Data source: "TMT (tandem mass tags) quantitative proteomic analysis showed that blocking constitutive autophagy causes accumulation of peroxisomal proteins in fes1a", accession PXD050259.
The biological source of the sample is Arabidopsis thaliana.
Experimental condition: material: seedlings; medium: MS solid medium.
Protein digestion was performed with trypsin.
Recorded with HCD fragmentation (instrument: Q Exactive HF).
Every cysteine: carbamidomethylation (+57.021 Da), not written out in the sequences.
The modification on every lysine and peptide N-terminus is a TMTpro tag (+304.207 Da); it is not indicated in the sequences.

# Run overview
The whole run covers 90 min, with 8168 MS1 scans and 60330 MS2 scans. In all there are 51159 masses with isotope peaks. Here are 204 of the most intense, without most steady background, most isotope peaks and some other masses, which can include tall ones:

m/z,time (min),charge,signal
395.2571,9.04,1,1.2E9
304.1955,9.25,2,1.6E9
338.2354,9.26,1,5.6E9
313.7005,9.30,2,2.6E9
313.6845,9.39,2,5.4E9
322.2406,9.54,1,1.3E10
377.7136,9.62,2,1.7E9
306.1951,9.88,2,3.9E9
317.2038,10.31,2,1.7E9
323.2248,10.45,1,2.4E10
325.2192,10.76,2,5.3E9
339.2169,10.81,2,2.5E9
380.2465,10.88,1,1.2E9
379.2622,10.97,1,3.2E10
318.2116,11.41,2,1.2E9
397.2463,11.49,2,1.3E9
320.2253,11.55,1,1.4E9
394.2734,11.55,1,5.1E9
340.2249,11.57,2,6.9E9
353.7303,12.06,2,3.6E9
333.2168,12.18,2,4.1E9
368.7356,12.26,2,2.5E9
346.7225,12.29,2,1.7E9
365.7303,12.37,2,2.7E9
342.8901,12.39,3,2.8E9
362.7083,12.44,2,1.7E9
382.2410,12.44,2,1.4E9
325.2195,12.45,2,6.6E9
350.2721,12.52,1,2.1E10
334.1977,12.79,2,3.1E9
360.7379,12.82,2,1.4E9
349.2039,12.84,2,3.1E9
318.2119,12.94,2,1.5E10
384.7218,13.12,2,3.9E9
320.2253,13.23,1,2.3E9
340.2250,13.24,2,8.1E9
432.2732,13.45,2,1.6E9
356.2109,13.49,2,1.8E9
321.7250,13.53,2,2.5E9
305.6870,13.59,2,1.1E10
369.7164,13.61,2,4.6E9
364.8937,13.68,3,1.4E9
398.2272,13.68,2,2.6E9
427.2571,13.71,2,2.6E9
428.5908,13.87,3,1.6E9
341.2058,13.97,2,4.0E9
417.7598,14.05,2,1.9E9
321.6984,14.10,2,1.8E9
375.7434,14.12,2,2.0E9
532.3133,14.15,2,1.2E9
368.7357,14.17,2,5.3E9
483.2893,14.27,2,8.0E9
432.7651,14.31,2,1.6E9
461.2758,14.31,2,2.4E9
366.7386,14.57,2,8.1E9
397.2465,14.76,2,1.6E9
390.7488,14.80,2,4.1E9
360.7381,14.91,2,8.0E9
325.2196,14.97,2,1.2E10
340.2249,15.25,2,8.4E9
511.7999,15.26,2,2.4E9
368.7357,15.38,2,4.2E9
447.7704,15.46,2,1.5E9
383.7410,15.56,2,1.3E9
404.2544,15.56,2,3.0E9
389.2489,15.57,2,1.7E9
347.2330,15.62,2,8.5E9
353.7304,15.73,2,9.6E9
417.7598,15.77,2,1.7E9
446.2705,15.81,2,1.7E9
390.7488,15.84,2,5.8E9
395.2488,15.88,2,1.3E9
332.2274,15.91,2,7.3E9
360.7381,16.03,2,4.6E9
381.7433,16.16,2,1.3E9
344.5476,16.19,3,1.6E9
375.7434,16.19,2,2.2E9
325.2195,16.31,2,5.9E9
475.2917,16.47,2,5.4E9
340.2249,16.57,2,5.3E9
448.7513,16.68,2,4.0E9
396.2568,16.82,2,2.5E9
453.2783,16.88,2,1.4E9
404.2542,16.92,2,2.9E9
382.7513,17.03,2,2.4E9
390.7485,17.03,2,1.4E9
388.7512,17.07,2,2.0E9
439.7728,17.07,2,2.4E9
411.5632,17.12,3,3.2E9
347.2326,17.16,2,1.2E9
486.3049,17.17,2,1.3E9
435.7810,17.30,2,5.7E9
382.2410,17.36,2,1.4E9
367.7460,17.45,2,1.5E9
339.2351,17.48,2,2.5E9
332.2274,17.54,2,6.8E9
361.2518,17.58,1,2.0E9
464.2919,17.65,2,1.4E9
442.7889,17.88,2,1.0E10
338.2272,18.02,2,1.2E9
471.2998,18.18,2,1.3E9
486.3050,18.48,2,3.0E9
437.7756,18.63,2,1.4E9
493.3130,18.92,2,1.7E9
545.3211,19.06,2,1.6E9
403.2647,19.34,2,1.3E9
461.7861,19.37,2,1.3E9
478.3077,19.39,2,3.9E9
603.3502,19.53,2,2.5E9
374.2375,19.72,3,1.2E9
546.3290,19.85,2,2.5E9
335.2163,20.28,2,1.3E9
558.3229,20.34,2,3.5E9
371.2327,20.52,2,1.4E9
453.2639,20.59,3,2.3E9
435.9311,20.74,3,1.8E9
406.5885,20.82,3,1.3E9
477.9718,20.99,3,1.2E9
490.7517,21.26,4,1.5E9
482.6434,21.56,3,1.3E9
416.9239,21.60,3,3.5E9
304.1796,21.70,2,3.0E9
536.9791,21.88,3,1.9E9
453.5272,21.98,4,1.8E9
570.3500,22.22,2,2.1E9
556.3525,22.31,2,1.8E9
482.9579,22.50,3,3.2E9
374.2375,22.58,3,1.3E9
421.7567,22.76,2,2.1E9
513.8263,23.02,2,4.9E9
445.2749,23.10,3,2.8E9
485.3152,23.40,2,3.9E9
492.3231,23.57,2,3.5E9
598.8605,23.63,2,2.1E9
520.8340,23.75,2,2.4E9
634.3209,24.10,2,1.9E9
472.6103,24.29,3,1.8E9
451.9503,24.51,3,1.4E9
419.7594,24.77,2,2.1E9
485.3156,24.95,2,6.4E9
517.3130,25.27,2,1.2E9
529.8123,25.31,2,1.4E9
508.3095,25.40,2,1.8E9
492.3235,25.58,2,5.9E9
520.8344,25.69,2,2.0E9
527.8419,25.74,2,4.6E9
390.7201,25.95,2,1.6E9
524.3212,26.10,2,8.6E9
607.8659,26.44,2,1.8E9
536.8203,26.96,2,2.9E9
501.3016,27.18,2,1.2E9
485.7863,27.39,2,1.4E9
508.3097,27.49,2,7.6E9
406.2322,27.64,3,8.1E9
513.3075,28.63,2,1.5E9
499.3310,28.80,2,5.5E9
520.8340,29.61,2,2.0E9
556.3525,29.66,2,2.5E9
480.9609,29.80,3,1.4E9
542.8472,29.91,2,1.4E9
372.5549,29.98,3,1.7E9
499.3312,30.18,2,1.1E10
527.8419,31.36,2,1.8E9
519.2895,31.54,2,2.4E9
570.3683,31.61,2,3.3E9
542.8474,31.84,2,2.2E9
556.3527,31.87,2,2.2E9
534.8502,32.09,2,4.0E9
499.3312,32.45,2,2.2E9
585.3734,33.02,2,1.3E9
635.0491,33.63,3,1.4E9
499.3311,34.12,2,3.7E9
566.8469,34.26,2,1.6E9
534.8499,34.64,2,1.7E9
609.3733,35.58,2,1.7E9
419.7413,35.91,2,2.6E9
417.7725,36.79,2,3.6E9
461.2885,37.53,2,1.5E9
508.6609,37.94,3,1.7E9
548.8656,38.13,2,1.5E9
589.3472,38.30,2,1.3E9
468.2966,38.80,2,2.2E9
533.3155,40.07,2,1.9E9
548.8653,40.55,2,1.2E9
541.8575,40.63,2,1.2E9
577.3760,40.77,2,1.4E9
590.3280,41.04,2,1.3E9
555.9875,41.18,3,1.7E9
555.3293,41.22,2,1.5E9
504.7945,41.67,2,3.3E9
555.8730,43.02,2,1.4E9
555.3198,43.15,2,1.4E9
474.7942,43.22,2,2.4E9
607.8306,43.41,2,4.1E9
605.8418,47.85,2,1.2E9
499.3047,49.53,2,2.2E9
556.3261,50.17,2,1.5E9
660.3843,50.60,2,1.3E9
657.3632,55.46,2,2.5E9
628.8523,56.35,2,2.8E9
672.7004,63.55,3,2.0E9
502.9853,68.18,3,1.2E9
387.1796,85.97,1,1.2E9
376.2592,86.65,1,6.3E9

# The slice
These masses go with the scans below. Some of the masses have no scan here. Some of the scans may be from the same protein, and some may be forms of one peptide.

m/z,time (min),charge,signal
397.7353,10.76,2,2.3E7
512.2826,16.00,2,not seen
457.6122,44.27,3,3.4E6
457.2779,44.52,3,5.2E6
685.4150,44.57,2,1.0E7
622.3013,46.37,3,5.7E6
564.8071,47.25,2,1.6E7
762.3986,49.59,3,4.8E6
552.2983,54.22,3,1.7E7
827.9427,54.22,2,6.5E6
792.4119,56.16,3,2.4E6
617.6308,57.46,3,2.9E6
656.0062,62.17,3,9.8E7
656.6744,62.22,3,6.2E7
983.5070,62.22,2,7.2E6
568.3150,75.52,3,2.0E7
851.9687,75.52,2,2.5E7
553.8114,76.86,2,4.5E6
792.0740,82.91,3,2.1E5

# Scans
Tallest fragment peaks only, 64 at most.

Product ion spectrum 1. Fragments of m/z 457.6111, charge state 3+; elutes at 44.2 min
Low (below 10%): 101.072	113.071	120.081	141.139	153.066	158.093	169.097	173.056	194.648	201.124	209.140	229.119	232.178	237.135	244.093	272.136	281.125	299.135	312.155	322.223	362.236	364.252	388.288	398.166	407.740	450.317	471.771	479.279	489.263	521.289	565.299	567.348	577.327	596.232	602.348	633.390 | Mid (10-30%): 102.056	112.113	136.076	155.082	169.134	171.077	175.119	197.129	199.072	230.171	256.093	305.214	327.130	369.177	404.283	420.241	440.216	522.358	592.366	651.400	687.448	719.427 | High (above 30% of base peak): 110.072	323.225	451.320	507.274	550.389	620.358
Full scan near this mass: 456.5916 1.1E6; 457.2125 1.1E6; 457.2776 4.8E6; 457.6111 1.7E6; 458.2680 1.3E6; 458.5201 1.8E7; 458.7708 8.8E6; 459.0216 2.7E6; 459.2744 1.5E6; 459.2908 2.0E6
Putative peptide: DSLVEAK selected as M+1
How sure: 0.98
Ions assigned: 102.056: imm E; 305.214: tag ion; 420.241: b1+; 451.320: y1+; 479.279: a2+; 489.263: b2-H2O+; 507.274: b2+; 522.358: y2+; 592.366: a3+; 602.348: b3-H2O+; 620.358: b3+; 633.390: y3-H2O+; 651.400: y3+; 719.427: b4+

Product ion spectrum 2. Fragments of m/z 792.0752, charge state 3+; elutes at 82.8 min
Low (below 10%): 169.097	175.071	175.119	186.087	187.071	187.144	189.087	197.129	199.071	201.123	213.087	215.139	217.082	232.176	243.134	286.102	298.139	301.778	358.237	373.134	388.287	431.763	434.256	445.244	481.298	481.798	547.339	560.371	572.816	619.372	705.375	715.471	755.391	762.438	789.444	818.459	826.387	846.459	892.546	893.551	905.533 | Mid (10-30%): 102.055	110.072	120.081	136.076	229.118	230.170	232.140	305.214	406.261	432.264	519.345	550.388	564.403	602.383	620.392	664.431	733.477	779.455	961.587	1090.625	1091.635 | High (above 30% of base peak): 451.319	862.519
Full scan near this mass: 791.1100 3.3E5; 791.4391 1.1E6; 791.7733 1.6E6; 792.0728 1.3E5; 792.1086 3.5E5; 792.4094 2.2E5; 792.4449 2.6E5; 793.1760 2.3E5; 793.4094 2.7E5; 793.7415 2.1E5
Putative peptide: EINGAGINASFAVHQDVDGR
How sure: 0.90
Ions assigned: 102.055: imm E; 110.072: imm H; 120.081: imm F; 175.119: y1+; 232.140: y2+; 305.214: tag ion; 406.261: a1+; 434.256: b1+; 519.345: a2+; 547.339: b2+; 789.444: b5+; 826.387: y7+; 846.459: b6+

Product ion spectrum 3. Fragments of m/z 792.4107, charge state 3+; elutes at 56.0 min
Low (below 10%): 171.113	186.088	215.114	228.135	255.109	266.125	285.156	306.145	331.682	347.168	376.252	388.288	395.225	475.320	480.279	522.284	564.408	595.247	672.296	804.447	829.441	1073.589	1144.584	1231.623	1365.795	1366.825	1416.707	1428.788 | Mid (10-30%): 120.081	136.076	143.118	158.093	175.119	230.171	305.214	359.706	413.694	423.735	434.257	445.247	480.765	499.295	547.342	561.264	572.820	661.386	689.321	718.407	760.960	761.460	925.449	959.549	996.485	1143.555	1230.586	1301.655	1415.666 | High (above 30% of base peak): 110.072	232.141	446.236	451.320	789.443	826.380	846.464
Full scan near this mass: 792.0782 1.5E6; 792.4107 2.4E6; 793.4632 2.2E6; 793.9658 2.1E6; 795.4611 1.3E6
Putative peptide: EINGAGINASFAVHQDVDGR selected as M+1
How sure: 0.99
Ions assigned: 110.072: imm H; 120.081: imm F; 143.118: int. GI-CO; 158.093: y1-NH3+; 171.113: int. GI; 175.119: y1+; 186.088: int. NA; 215.114: y2-NH3+; 228.135: int. IN; 232.141: y2+; 266.125: int. HQ; 285.156: int. ING; 305.214: tag ion; 306.145: int. ASF; 347.168: y3+; 413.694: y7++; 434.257: b1+; 446.236: y4+; 547.342: b2+; 561.264: y5+; 661.386: b3+; 672.296: y6-NH3+; 689.321: y6+; 718.407: b4+; 789.443: b5+; 826.380: y7+; 829.441: b6-NH3+; 846.464: b6+; 925.449: y8+; 959.549: b7+; 996.485: y9+; 1073.589: b8+; 1143.555: y10+; 1230.586: y11+; 1415.666: y13+

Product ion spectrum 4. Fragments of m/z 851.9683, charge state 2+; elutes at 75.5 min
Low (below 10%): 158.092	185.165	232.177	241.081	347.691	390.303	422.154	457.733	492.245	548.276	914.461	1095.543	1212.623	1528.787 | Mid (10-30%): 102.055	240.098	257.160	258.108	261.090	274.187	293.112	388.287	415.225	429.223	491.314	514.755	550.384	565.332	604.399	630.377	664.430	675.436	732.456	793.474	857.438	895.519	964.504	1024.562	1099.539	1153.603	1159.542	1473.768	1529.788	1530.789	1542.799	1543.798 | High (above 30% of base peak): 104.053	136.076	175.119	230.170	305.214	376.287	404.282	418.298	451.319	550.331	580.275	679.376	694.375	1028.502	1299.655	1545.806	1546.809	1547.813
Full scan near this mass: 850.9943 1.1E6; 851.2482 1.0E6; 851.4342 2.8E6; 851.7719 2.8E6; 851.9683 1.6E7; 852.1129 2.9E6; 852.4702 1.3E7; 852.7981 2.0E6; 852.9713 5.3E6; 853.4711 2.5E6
Putative peptide: VSLAGYEEYIVR
How sure: 0.99
Ions assigned: 102.055: imm E; 136.076: imm Y; 158.092: y1-NH3+; 175.119: y1+; 257.160: y2-NH3+; 274.187: y2+; 305.214: tag ion; 376.287: a1+; 404.282: b1+; 422.154: int. YEE; 491.314: b2+; 514.755: y8++; 550.331: y4+; 604.399: b3+; 675.436: b4+; 679.376: y5+; 732.456: b5+; 895.519: b6+; 1024.562: b7+; 1028.502: y8+; 1099.539: y9+; 1153.603: b8+; 1212.623: y10+; 1299.655: y11+
Probably co-isolated: LM[Oxidation]EYGNMLVMEQENVK (3+, m/z 851.44): 451.319: y1+; 550.384: y2+; 565.332: b2+; 664.430: y3+; 694.375: b3+; 793.474: y4+; 857.438: b4+; 914.461: b5+; 1159.542: b7+

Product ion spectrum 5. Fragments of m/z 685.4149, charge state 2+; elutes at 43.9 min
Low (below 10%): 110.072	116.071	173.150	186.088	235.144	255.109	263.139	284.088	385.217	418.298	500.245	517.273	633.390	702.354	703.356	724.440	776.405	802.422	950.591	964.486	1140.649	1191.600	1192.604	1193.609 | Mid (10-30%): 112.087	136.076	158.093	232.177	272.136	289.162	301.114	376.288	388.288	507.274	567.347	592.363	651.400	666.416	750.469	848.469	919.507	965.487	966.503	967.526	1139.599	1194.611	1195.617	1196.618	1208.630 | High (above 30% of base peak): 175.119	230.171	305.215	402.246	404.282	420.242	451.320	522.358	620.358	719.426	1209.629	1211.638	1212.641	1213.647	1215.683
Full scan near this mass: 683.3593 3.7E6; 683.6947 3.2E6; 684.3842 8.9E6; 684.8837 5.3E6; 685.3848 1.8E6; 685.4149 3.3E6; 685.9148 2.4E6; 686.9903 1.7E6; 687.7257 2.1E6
Putative peptide: DSLVEAK
How sure: 0.95
Ions assigned: 305.215: tag ion; 420.242: b1+; 451.320: y1+; 507.274: b2+; 522.358: y2+; 592.363: a3+; 620.358: b3+; 633.390: y3-H2O+; 651.400: y3+; 719.426: b4+; 750.469: y4+; 848.469: b5+; 919.507: b6+; 950.591: y6+
Probably co-isolated: VYVGQDLNR (2+, m/z 684.38): 175.119: y1+; 289.162: y2+; 402.246: y3+; 517.273: y4+; 567.347: b2+; 666.416: b3+; 702.354: y6+; 964.486: y8+

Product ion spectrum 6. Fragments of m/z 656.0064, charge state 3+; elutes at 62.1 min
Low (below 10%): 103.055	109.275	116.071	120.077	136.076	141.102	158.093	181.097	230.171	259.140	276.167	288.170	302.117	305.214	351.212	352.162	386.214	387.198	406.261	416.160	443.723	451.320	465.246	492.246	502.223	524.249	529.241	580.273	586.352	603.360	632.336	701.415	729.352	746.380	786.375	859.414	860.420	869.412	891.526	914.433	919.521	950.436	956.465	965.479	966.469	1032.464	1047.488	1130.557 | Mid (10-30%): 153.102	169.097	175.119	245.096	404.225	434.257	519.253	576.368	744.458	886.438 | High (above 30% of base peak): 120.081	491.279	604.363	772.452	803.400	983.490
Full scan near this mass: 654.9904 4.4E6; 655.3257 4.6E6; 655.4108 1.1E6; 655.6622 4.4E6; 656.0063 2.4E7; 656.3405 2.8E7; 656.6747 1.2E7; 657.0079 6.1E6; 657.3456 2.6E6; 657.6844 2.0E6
Putative peptide: EGLPAFPM[Oxidation]GNIDQTR
How sure: 0.99
Ions assigned: 120.081: imm F; 141.102: int. PA-CO; 158.093: y1-NH3+; 169.097: int. PA; 175.119: y1+; 245.096: int. PM[Oxidation]; 259.140: y2-NH3+; 276.167: y2+; 302.117: int. PM[Oxidation]G; 305.214: tag ion; 386.214: y3-H2O+; 387.198: y3-NH3+; 404.225: y3+; 406.261: a1+; 416.160: int. PM[Oxidation]GN; 434.257: b1+; 491.279: b2+; 492.246: y9-CH4SO++; 502.223: y4-NH3+; 519.253: y4+; 524.249: y9++; 529.241: int. PM[Oxidation]GNI; 576.368: a3+; 586.352: b3-H2O+; 604.363: b3+; 632.336: y5+; 701.415: b4+; 729.352: y6-NH3+; 744.458: a5+; 746.380: y6+; 772.452: b5+; 786.375: y7-NH3+; 803.400: y7+; 886.438: y8-CH4SO+; 891.526: a6+; 919.521: b6+; 950.436: y8+; 983.490: y9-CH4SO+; 1047.488: y9+; 1130.557: y10-CH4SO+

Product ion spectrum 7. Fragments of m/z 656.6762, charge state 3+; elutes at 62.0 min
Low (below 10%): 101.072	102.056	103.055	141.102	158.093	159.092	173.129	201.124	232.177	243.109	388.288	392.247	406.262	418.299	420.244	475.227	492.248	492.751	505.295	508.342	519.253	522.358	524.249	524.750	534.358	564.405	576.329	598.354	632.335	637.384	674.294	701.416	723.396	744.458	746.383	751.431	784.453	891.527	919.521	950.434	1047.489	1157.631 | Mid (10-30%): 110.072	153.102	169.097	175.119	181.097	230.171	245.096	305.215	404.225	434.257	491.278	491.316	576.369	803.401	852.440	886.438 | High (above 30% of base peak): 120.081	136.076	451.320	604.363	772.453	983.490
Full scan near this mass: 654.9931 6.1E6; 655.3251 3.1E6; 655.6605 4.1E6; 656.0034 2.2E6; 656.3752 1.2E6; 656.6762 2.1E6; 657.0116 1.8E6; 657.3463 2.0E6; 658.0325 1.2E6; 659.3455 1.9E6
Putative peptide: EGLPAFPM[Oxidation]GNIDQTR selected as M+2
How sure: 0.99
Ions assigned: 101.072: imm Q; 102.056: imm E; 120.081: imm F; 141.102: int. PA-CO; 158.093: y1-NH3+; 169.097: int. PA; 175.119: y1+; 245.096: int. PM[Oxidation]; 305.215: tag ion; 404.225: y3+; 406.262: a1+; 434.257: b1+; 491.278: b2+; 492.248: y9-CH4SO++; 492.751: y9-CH4SO++ 13C; 519.253: y4+; 524.249: y9++; 524.750: y9++ 13C; 576.369: a3+; 604.363: b3+; 632.335: y5+; 701.416: b4+; 744.458: a5+; 746.383: y6+; 772.453: b5+; 803.401: y7+; 886.438: y8-CH4SO+; 891.527: a6+; 919.521: b6+; 950.434: y8+; 983.490: y9-CH4SO+; 1047.489: y9+

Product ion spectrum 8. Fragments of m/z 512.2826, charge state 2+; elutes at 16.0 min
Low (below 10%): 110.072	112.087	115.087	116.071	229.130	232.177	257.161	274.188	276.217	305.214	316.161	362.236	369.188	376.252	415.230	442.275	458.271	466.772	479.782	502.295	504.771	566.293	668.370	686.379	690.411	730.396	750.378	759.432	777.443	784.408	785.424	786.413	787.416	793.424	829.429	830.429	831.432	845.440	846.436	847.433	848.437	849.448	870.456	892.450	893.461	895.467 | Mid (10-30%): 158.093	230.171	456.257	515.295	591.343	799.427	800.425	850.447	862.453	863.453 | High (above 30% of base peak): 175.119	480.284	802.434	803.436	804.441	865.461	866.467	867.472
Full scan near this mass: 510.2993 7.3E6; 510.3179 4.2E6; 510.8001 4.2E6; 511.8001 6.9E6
Putative peptide: GM[Oxidation]GPSVR
How sure: 0.99
Ions assigned: 112.087: imm R-NH3; 158.093: y1-NH3+; 175.119: y1+; 257.161: y2-NH3+; 274.188: y2+; 305.214: tag ion; 362.236: b1+; 458.271: y4+; 480.284: precursor-CH4SO++; 502.295: b3-CH4SO+; 515.295: y5+; 566.293: b3+; 686.379: b5-CH4SO+; 750.378: b5+; 831.432: b6-H2O+; 849.448: b6+

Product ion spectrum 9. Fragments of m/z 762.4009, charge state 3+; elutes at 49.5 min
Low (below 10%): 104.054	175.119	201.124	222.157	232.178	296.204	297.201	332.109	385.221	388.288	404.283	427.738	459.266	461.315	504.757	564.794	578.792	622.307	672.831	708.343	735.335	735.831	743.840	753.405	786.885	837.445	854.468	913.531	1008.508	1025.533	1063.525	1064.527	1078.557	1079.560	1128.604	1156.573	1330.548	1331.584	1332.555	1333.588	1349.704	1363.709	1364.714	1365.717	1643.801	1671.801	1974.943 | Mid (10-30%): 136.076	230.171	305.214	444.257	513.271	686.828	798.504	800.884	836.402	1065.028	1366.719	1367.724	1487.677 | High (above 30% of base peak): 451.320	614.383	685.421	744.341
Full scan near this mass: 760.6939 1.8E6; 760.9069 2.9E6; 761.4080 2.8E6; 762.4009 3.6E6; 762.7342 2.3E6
Putative peptide: RYTENGMSEDLAYK
How sure: 0.90
Ions assigned: 104.054: imm M; 136.076: imm Y; 305.214: tag ion; 332.109: int. SED; 427.738: b4++; 451.320: y1+; 461.315: b1+; 504.757: b6-NH3++; 513.271: b6++; 578.792: b7++; 614.383: y2+; 622.307: b8++; 685.421: y3+; 686.828: b9++; 735.335: b10-H2O++; 735.831: b10-NH3++; 744.341: b10++; 798.504: y4+; 800.884: b11++; 836.402: b12++; 837.445: b4-NH3+; 854.468: b4+; 913.531: y5+; 1008.508: b6-NH3+; 1025.533: b6+; 1156.573: b7+; 1487.677: b10+; 1643.801: y12-H2O+; 1671.801: b12+

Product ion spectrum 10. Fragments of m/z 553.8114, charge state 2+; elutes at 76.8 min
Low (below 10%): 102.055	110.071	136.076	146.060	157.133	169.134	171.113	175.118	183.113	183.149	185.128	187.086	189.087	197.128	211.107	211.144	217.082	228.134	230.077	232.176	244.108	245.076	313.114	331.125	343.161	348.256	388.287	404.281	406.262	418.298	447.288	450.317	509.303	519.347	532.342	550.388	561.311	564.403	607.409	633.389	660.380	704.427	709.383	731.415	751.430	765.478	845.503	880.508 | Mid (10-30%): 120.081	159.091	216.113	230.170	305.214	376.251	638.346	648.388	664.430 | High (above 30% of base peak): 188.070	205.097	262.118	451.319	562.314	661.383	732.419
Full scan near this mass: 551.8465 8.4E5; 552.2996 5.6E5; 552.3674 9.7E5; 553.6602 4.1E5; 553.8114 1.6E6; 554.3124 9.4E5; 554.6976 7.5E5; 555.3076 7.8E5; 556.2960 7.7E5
Putative peptide: AADVALGW
How sure: 0.99
Ions assigned: 157.133: int. AL-CO; 159.091: imm W; 171.113: int. VA; 185.128: int. AL; 187.086: y1-H2O+; 205.097: y1+; 244.108: y2-H2O+; 262.118: y2+; 305.214: tag ion; 348.256: a1+; 376.251: b1+; 447.288: b2+; 562.314: b3+; 633.389: a4+; 661.383: b4+; 704.427: a5+; 732.419: b5+; 845.503: b6+

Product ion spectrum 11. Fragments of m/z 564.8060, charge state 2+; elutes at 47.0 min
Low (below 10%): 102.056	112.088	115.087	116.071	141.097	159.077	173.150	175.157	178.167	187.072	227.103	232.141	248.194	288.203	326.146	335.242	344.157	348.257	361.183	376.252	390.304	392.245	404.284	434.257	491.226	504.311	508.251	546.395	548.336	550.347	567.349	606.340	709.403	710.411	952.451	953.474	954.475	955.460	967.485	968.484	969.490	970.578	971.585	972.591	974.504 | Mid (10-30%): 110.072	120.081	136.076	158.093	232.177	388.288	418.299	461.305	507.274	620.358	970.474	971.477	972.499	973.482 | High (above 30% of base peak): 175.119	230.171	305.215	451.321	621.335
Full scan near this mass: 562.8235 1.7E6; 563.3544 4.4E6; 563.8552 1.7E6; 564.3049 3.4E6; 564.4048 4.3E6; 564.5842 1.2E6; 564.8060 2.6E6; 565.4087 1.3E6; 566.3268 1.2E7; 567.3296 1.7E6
Putative peptide: SDIFGER selected as M+1
How sure: 0.98
Ions assigned: 102.056: imm E; 112.088: imm R-NH3; 120.081: imm F; 158.093: y1-NH3+; 175.119: y1+; 305.215: tag ion; 344.157: y3-NH3+; 361.183: y3+; 392.245: b1+; 491.226: y4-NH3+; 507.274: b2+; 508.251: y4+; 620.358: b3+; 621.335: y5+

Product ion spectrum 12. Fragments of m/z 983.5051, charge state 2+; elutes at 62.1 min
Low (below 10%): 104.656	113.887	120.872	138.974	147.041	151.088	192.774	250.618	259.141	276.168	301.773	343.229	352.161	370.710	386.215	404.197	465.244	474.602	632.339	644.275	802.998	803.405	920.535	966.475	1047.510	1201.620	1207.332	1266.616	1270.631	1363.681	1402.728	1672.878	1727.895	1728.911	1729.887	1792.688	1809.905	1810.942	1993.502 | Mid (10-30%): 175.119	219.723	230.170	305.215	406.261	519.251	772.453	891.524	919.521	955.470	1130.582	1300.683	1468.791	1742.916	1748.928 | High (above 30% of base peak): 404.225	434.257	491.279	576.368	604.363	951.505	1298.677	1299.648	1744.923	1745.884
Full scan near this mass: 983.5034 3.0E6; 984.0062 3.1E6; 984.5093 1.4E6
Same neutral mass as scan 6, in a different charge state and at about the same time. The peaks in common include that scan's b5+, b6+, y1+, y2+, y3+, y4+, y5+ and y7+.
Putative peptide: EGLPAFPM[Oxidation]GNIDQTR
How sure: 0.99
Ions assigned: 175.119: y1+; 259.141: y2-NH3+; 276.168: y2+; 305.215: tag ion; 386.215: y3-H2O+; 404.225: y3+; 406.261: a1+; 434.257: b1+; 491.279: b2+; 519.251: y4+; 576.368: a3+; 604.363: b3+; 632.339: y5+; 644.275: int. PM[Oxidation]GNID; 772.453: b5+; 803.405: y7+; 891.524: a6+; 919.521: b6+; 951.505: precursor-CH4SO++; 1727.895: b14-CH4SO+; 1728.911: b14-CH4SO+ 13C

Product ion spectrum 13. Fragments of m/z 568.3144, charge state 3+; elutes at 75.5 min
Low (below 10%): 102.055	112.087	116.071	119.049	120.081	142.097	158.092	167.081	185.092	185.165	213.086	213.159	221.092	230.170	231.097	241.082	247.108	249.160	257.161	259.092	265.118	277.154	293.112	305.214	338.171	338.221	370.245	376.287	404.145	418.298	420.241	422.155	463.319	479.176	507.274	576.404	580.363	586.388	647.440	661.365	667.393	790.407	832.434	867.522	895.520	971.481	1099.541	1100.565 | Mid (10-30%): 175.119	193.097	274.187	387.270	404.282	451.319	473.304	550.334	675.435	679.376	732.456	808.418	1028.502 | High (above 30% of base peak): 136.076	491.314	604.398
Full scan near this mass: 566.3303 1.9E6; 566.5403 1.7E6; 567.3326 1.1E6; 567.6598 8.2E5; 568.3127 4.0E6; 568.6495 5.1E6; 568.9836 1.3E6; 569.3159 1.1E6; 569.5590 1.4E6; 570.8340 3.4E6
Same neutral mass as scan 4, at another charge and at about the same time. Shared peaks include that scan's b5+, b6+, y1+, y2+, y4+, y5+, y8+ and y9+.
Putative peptide: VSLAGYEEYIVR
How sure: 0.99
Ions assigned: 102.055: imm E; 112.087: imm R-NH3; 136.076: imm Y; 158.092: y1-NH3+; 175.119: y1+; 185.165: int. IV-CO; 193.097: int. GY-CO; 213.159: int. IV; 221.092: int. GY; 231.097: int. EE-CO; 241.082: int. EE-H2O; 249.160: int. YI-CO; 257.161: y2-NH3+; 259.092: int. EE; 265.118: int. YE-CO; 274.187: y2+; 277.154: int. YI; 293.112: int. YE; 305.214: tag ion; 370.245: y3-NH3+; 376.287: a1+; 387.270: y3+; 404.145: int. YEE-H2O; 404.282: b1+; 422.155: int. YEE; 463.319: a2+; 473.304: b2-H2O+; 479.176: int. GYEE; 491.314: b2+; 550.334: y4+; 576.404: a3+; 586.388: b3-H2O+; 604.398: b3+; 647.440: a4+; 661.365: y5-H2O+; 675.435: b4+; 679.376: y5+; 732.456: b5+; 790.407: y6-H2O+; 808.418: y6+; 867.522: a6+; 895.520: b6+; 971.481: y7+; 1028.502: y8+; 1099.541: y9+

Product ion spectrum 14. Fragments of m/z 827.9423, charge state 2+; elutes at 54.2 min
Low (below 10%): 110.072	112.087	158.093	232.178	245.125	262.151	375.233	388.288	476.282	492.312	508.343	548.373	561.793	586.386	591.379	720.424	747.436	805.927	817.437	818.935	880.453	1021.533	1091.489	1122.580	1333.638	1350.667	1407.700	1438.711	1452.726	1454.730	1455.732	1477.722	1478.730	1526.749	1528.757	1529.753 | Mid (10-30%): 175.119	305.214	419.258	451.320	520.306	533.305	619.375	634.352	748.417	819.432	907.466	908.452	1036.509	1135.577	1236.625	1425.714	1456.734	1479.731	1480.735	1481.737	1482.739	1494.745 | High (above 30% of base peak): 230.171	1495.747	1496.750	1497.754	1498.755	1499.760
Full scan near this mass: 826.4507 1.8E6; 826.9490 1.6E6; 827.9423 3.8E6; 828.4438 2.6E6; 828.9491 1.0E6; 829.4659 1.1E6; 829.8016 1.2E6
Putative peptide: NTVECITGTISR
How sure: 0.99
Ions assigned: 112.087: imm R-NH3; 158.093: y1-NH3+; 175.119: y1+; 245.125: y2-NH3+; 262.151: y2+; 305.214: tag ion; 375.233: y3+; 419.258: b1+; 476.282: y4+; 492.312: a2+; 520.306: b2+; 533.305: y5+; 591.379: a3+; 619.375: b3+; 634.352: y6+; 720.424: a4+; 747.436: y7+; 748.417: b4+; 818.935: precursor-H2O++; 819.432: precursor-NH3++; 880.453: a5+; 907.466: y8+; 908.452: b5+; 1021.533: b6+; 1036.509: y9+; 1122.580: b7+; 1135.577: y10+; 1236.625: y11+

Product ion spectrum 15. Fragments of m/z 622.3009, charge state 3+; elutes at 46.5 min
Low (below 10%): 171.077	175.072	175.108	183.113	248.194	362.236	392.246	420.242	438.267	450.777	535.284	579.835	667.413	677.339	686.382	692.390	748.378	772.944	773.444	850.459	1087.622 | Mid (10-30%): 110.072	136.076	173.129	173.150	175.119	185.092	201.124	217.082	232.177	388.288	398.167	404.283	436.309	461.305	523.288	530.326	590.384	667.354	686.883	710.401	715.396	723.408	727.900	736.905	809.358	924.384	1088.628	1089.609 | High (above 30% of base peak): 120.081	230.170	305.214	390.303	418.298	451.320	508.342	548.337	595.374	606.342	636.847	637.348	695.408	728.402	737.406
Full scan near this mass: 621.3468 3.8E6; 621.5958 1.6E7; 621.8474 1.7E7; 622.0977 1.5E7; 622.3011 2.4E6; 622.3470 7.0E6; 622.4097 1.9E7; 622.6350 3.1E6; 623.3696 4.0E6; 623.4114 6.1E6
Putative peptide: GVSFM[Oxidation]VDNCSTTAR
How sure: 0.90
Ions assigned: 120.081: imm F; 175.119: y1+; 305.214: tag ion; 362.236: b1+; 461.305: b2+; 530.326: b3-H2O+; 535.284: y5+; 548.337: b3+; 667.413: a4+; 695.408: b4+; 809.358: y7+; 924.384: y8+

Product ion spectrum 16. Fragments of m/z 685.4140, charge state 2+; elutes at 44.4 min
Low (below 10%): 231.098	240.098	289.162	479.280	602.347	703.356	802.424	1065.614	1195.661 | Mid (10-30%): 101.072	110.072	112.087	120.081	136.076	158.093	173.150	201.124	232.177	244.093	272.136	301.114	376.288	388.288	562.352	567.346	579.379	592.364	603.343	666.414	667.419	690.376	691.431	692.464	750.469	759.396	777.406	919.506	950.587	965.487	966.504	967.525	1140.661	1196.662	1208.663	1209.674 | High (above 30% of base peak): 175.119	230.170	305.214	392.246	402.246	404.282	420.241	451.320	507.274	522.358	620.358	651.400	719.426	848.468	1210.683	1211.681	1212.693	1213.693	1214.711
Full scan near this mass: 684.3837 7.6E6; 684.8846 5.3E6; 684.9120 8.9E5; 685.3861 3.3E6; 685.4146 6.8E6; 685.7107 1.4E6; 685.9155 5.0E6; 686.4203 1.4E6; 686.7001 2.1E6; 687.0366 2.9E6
The same precursor as scan 5. The peaks in common include scan 5's b4+, b5+, b6+, y1+, y2+, y3+, y4+ and y6+.
Putative peptide: DSLVEAK
How sure: 0.95
Ions assigned: 305.214: tag ion; 392.246: a1+; 420.241: b1+; 451.320: y1+; 479.280: a2+; 507.274: b2+; 522.358: y2+; 592.364: a3+; 602.347: b3-H2O+; 620.358: b3+; 651.400: y3+; 691.431: a4+; 719.426: b4+; 750.469: y4+; 848.468: b5+; 919.506: b6+; 950.587: y6+
Probably co-isolated: SPNSSITEQDIQK (3+, m/z 685.71): 579.379: y2+; 603.343: b3+; 690.376: b4+; 692.464: y3+; 777.406: b5+

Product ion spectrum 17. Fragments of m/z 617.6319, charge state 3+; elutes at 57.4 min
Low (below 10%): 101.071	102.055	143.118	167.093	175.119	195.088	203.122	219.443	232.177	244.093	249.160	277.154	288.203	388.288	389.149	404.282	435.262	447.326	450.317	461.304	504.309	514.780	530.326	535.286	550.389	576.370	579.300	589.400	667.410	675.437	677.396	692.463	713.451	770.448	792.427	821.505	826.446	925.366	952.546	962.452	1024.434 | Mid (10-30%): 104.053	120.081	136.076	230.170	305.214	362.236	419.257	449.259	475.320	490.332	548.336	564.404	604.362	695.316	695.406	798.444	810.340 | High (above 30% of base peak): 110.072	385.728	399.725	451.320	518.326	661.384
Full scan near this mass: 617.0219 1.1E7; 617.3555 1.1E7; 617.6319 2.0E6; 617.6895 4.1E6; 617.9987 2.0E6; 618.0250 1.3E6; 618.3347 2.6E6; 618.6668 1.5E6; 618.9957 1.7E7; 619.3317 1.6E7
Putative peptide: GVSFMVDN[Deamidated]CSTTAR selected as M+1
How sure: 0.90
Ions assigned: 104.053: imm M; 120.081: imm F; 175.119: y1+; 305.214: tag ion; 362.236: b1+; 461.304: b2+; 530.326: b3-H2O+; 535.286: y5+; 548.336: b3+; 667.410: a4+; 677.396: b4-H2O+; 695.316: y6+; 695.406: b4+; 810.340: y7+; 826.446: b5+; 925.366: y8+; 1024.434: y9+

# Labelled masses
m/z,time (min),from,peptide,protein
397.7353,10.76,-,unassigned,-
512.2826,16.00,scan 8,GM[Oxidation]GPSVR,At3g58610
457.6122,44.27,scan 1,DSLVEAK selected as M+1,At3g58610 (or a close relative)
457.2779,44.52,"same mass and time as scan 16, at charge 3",DSLVEAK,At3g58610 (or a close relative)
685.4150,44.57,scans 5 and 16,DSLVEAK,At3g58610 (or a close relative)
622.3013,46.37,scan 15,GVSFM[Oxidation]VDNCSTTAR,At3g58610
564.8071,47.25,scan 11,SDIFGER selected as M+1,At3g58610
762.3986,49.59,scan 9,RYTENGMSEDLAYK,At3g58610
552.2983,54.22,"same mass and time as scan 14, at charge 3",NTVECITGTISR,At3g58610
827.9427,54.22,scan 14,NTVECITGTISR,At3g58610
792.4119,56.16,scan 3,EINGAGINASFAVHQDVDGR selected as M+1,At3g58610
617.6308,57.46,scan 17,GVSFMVDN[Deamidated]CSTTAR selected as M+1,At3g58610
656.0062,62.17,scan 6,EGLPAFPM[Oxidation]GNIDQTR,At3g58610
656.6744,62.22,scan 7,EGLPAFPM[Oxidation]GNIDQTR selected as M+2,At3g58610
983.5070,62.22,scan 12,EGLPAFPM[Oxidation]GNIDQTR,At3g58610
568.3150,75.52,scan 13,VSLAGYEEYIVR,At3g58610
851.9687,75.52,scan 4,VSLAGYEEYIVR,At3g58610
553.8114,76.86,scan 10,AADVALGW,At3g58610
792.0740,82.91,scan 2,EINGAGINASFAVHQDVDGR,At3g58610

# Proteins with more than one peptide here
- Scans 1, 2, 3, 4, 5, 6, 7, 8, 9, 10, 11, 12, 13, 14, 15, 16 and 17: 10 peptides of Ketol-acid reductoisomerase, chloroplastic (At3g58610, Q05758). These scans cover residues 92-103, 140-146, 247-253, 261-288, 308-314, 331-356, 420-434 and 503-516 of its 591 residues. 1 of the peptides could also come from a close relative.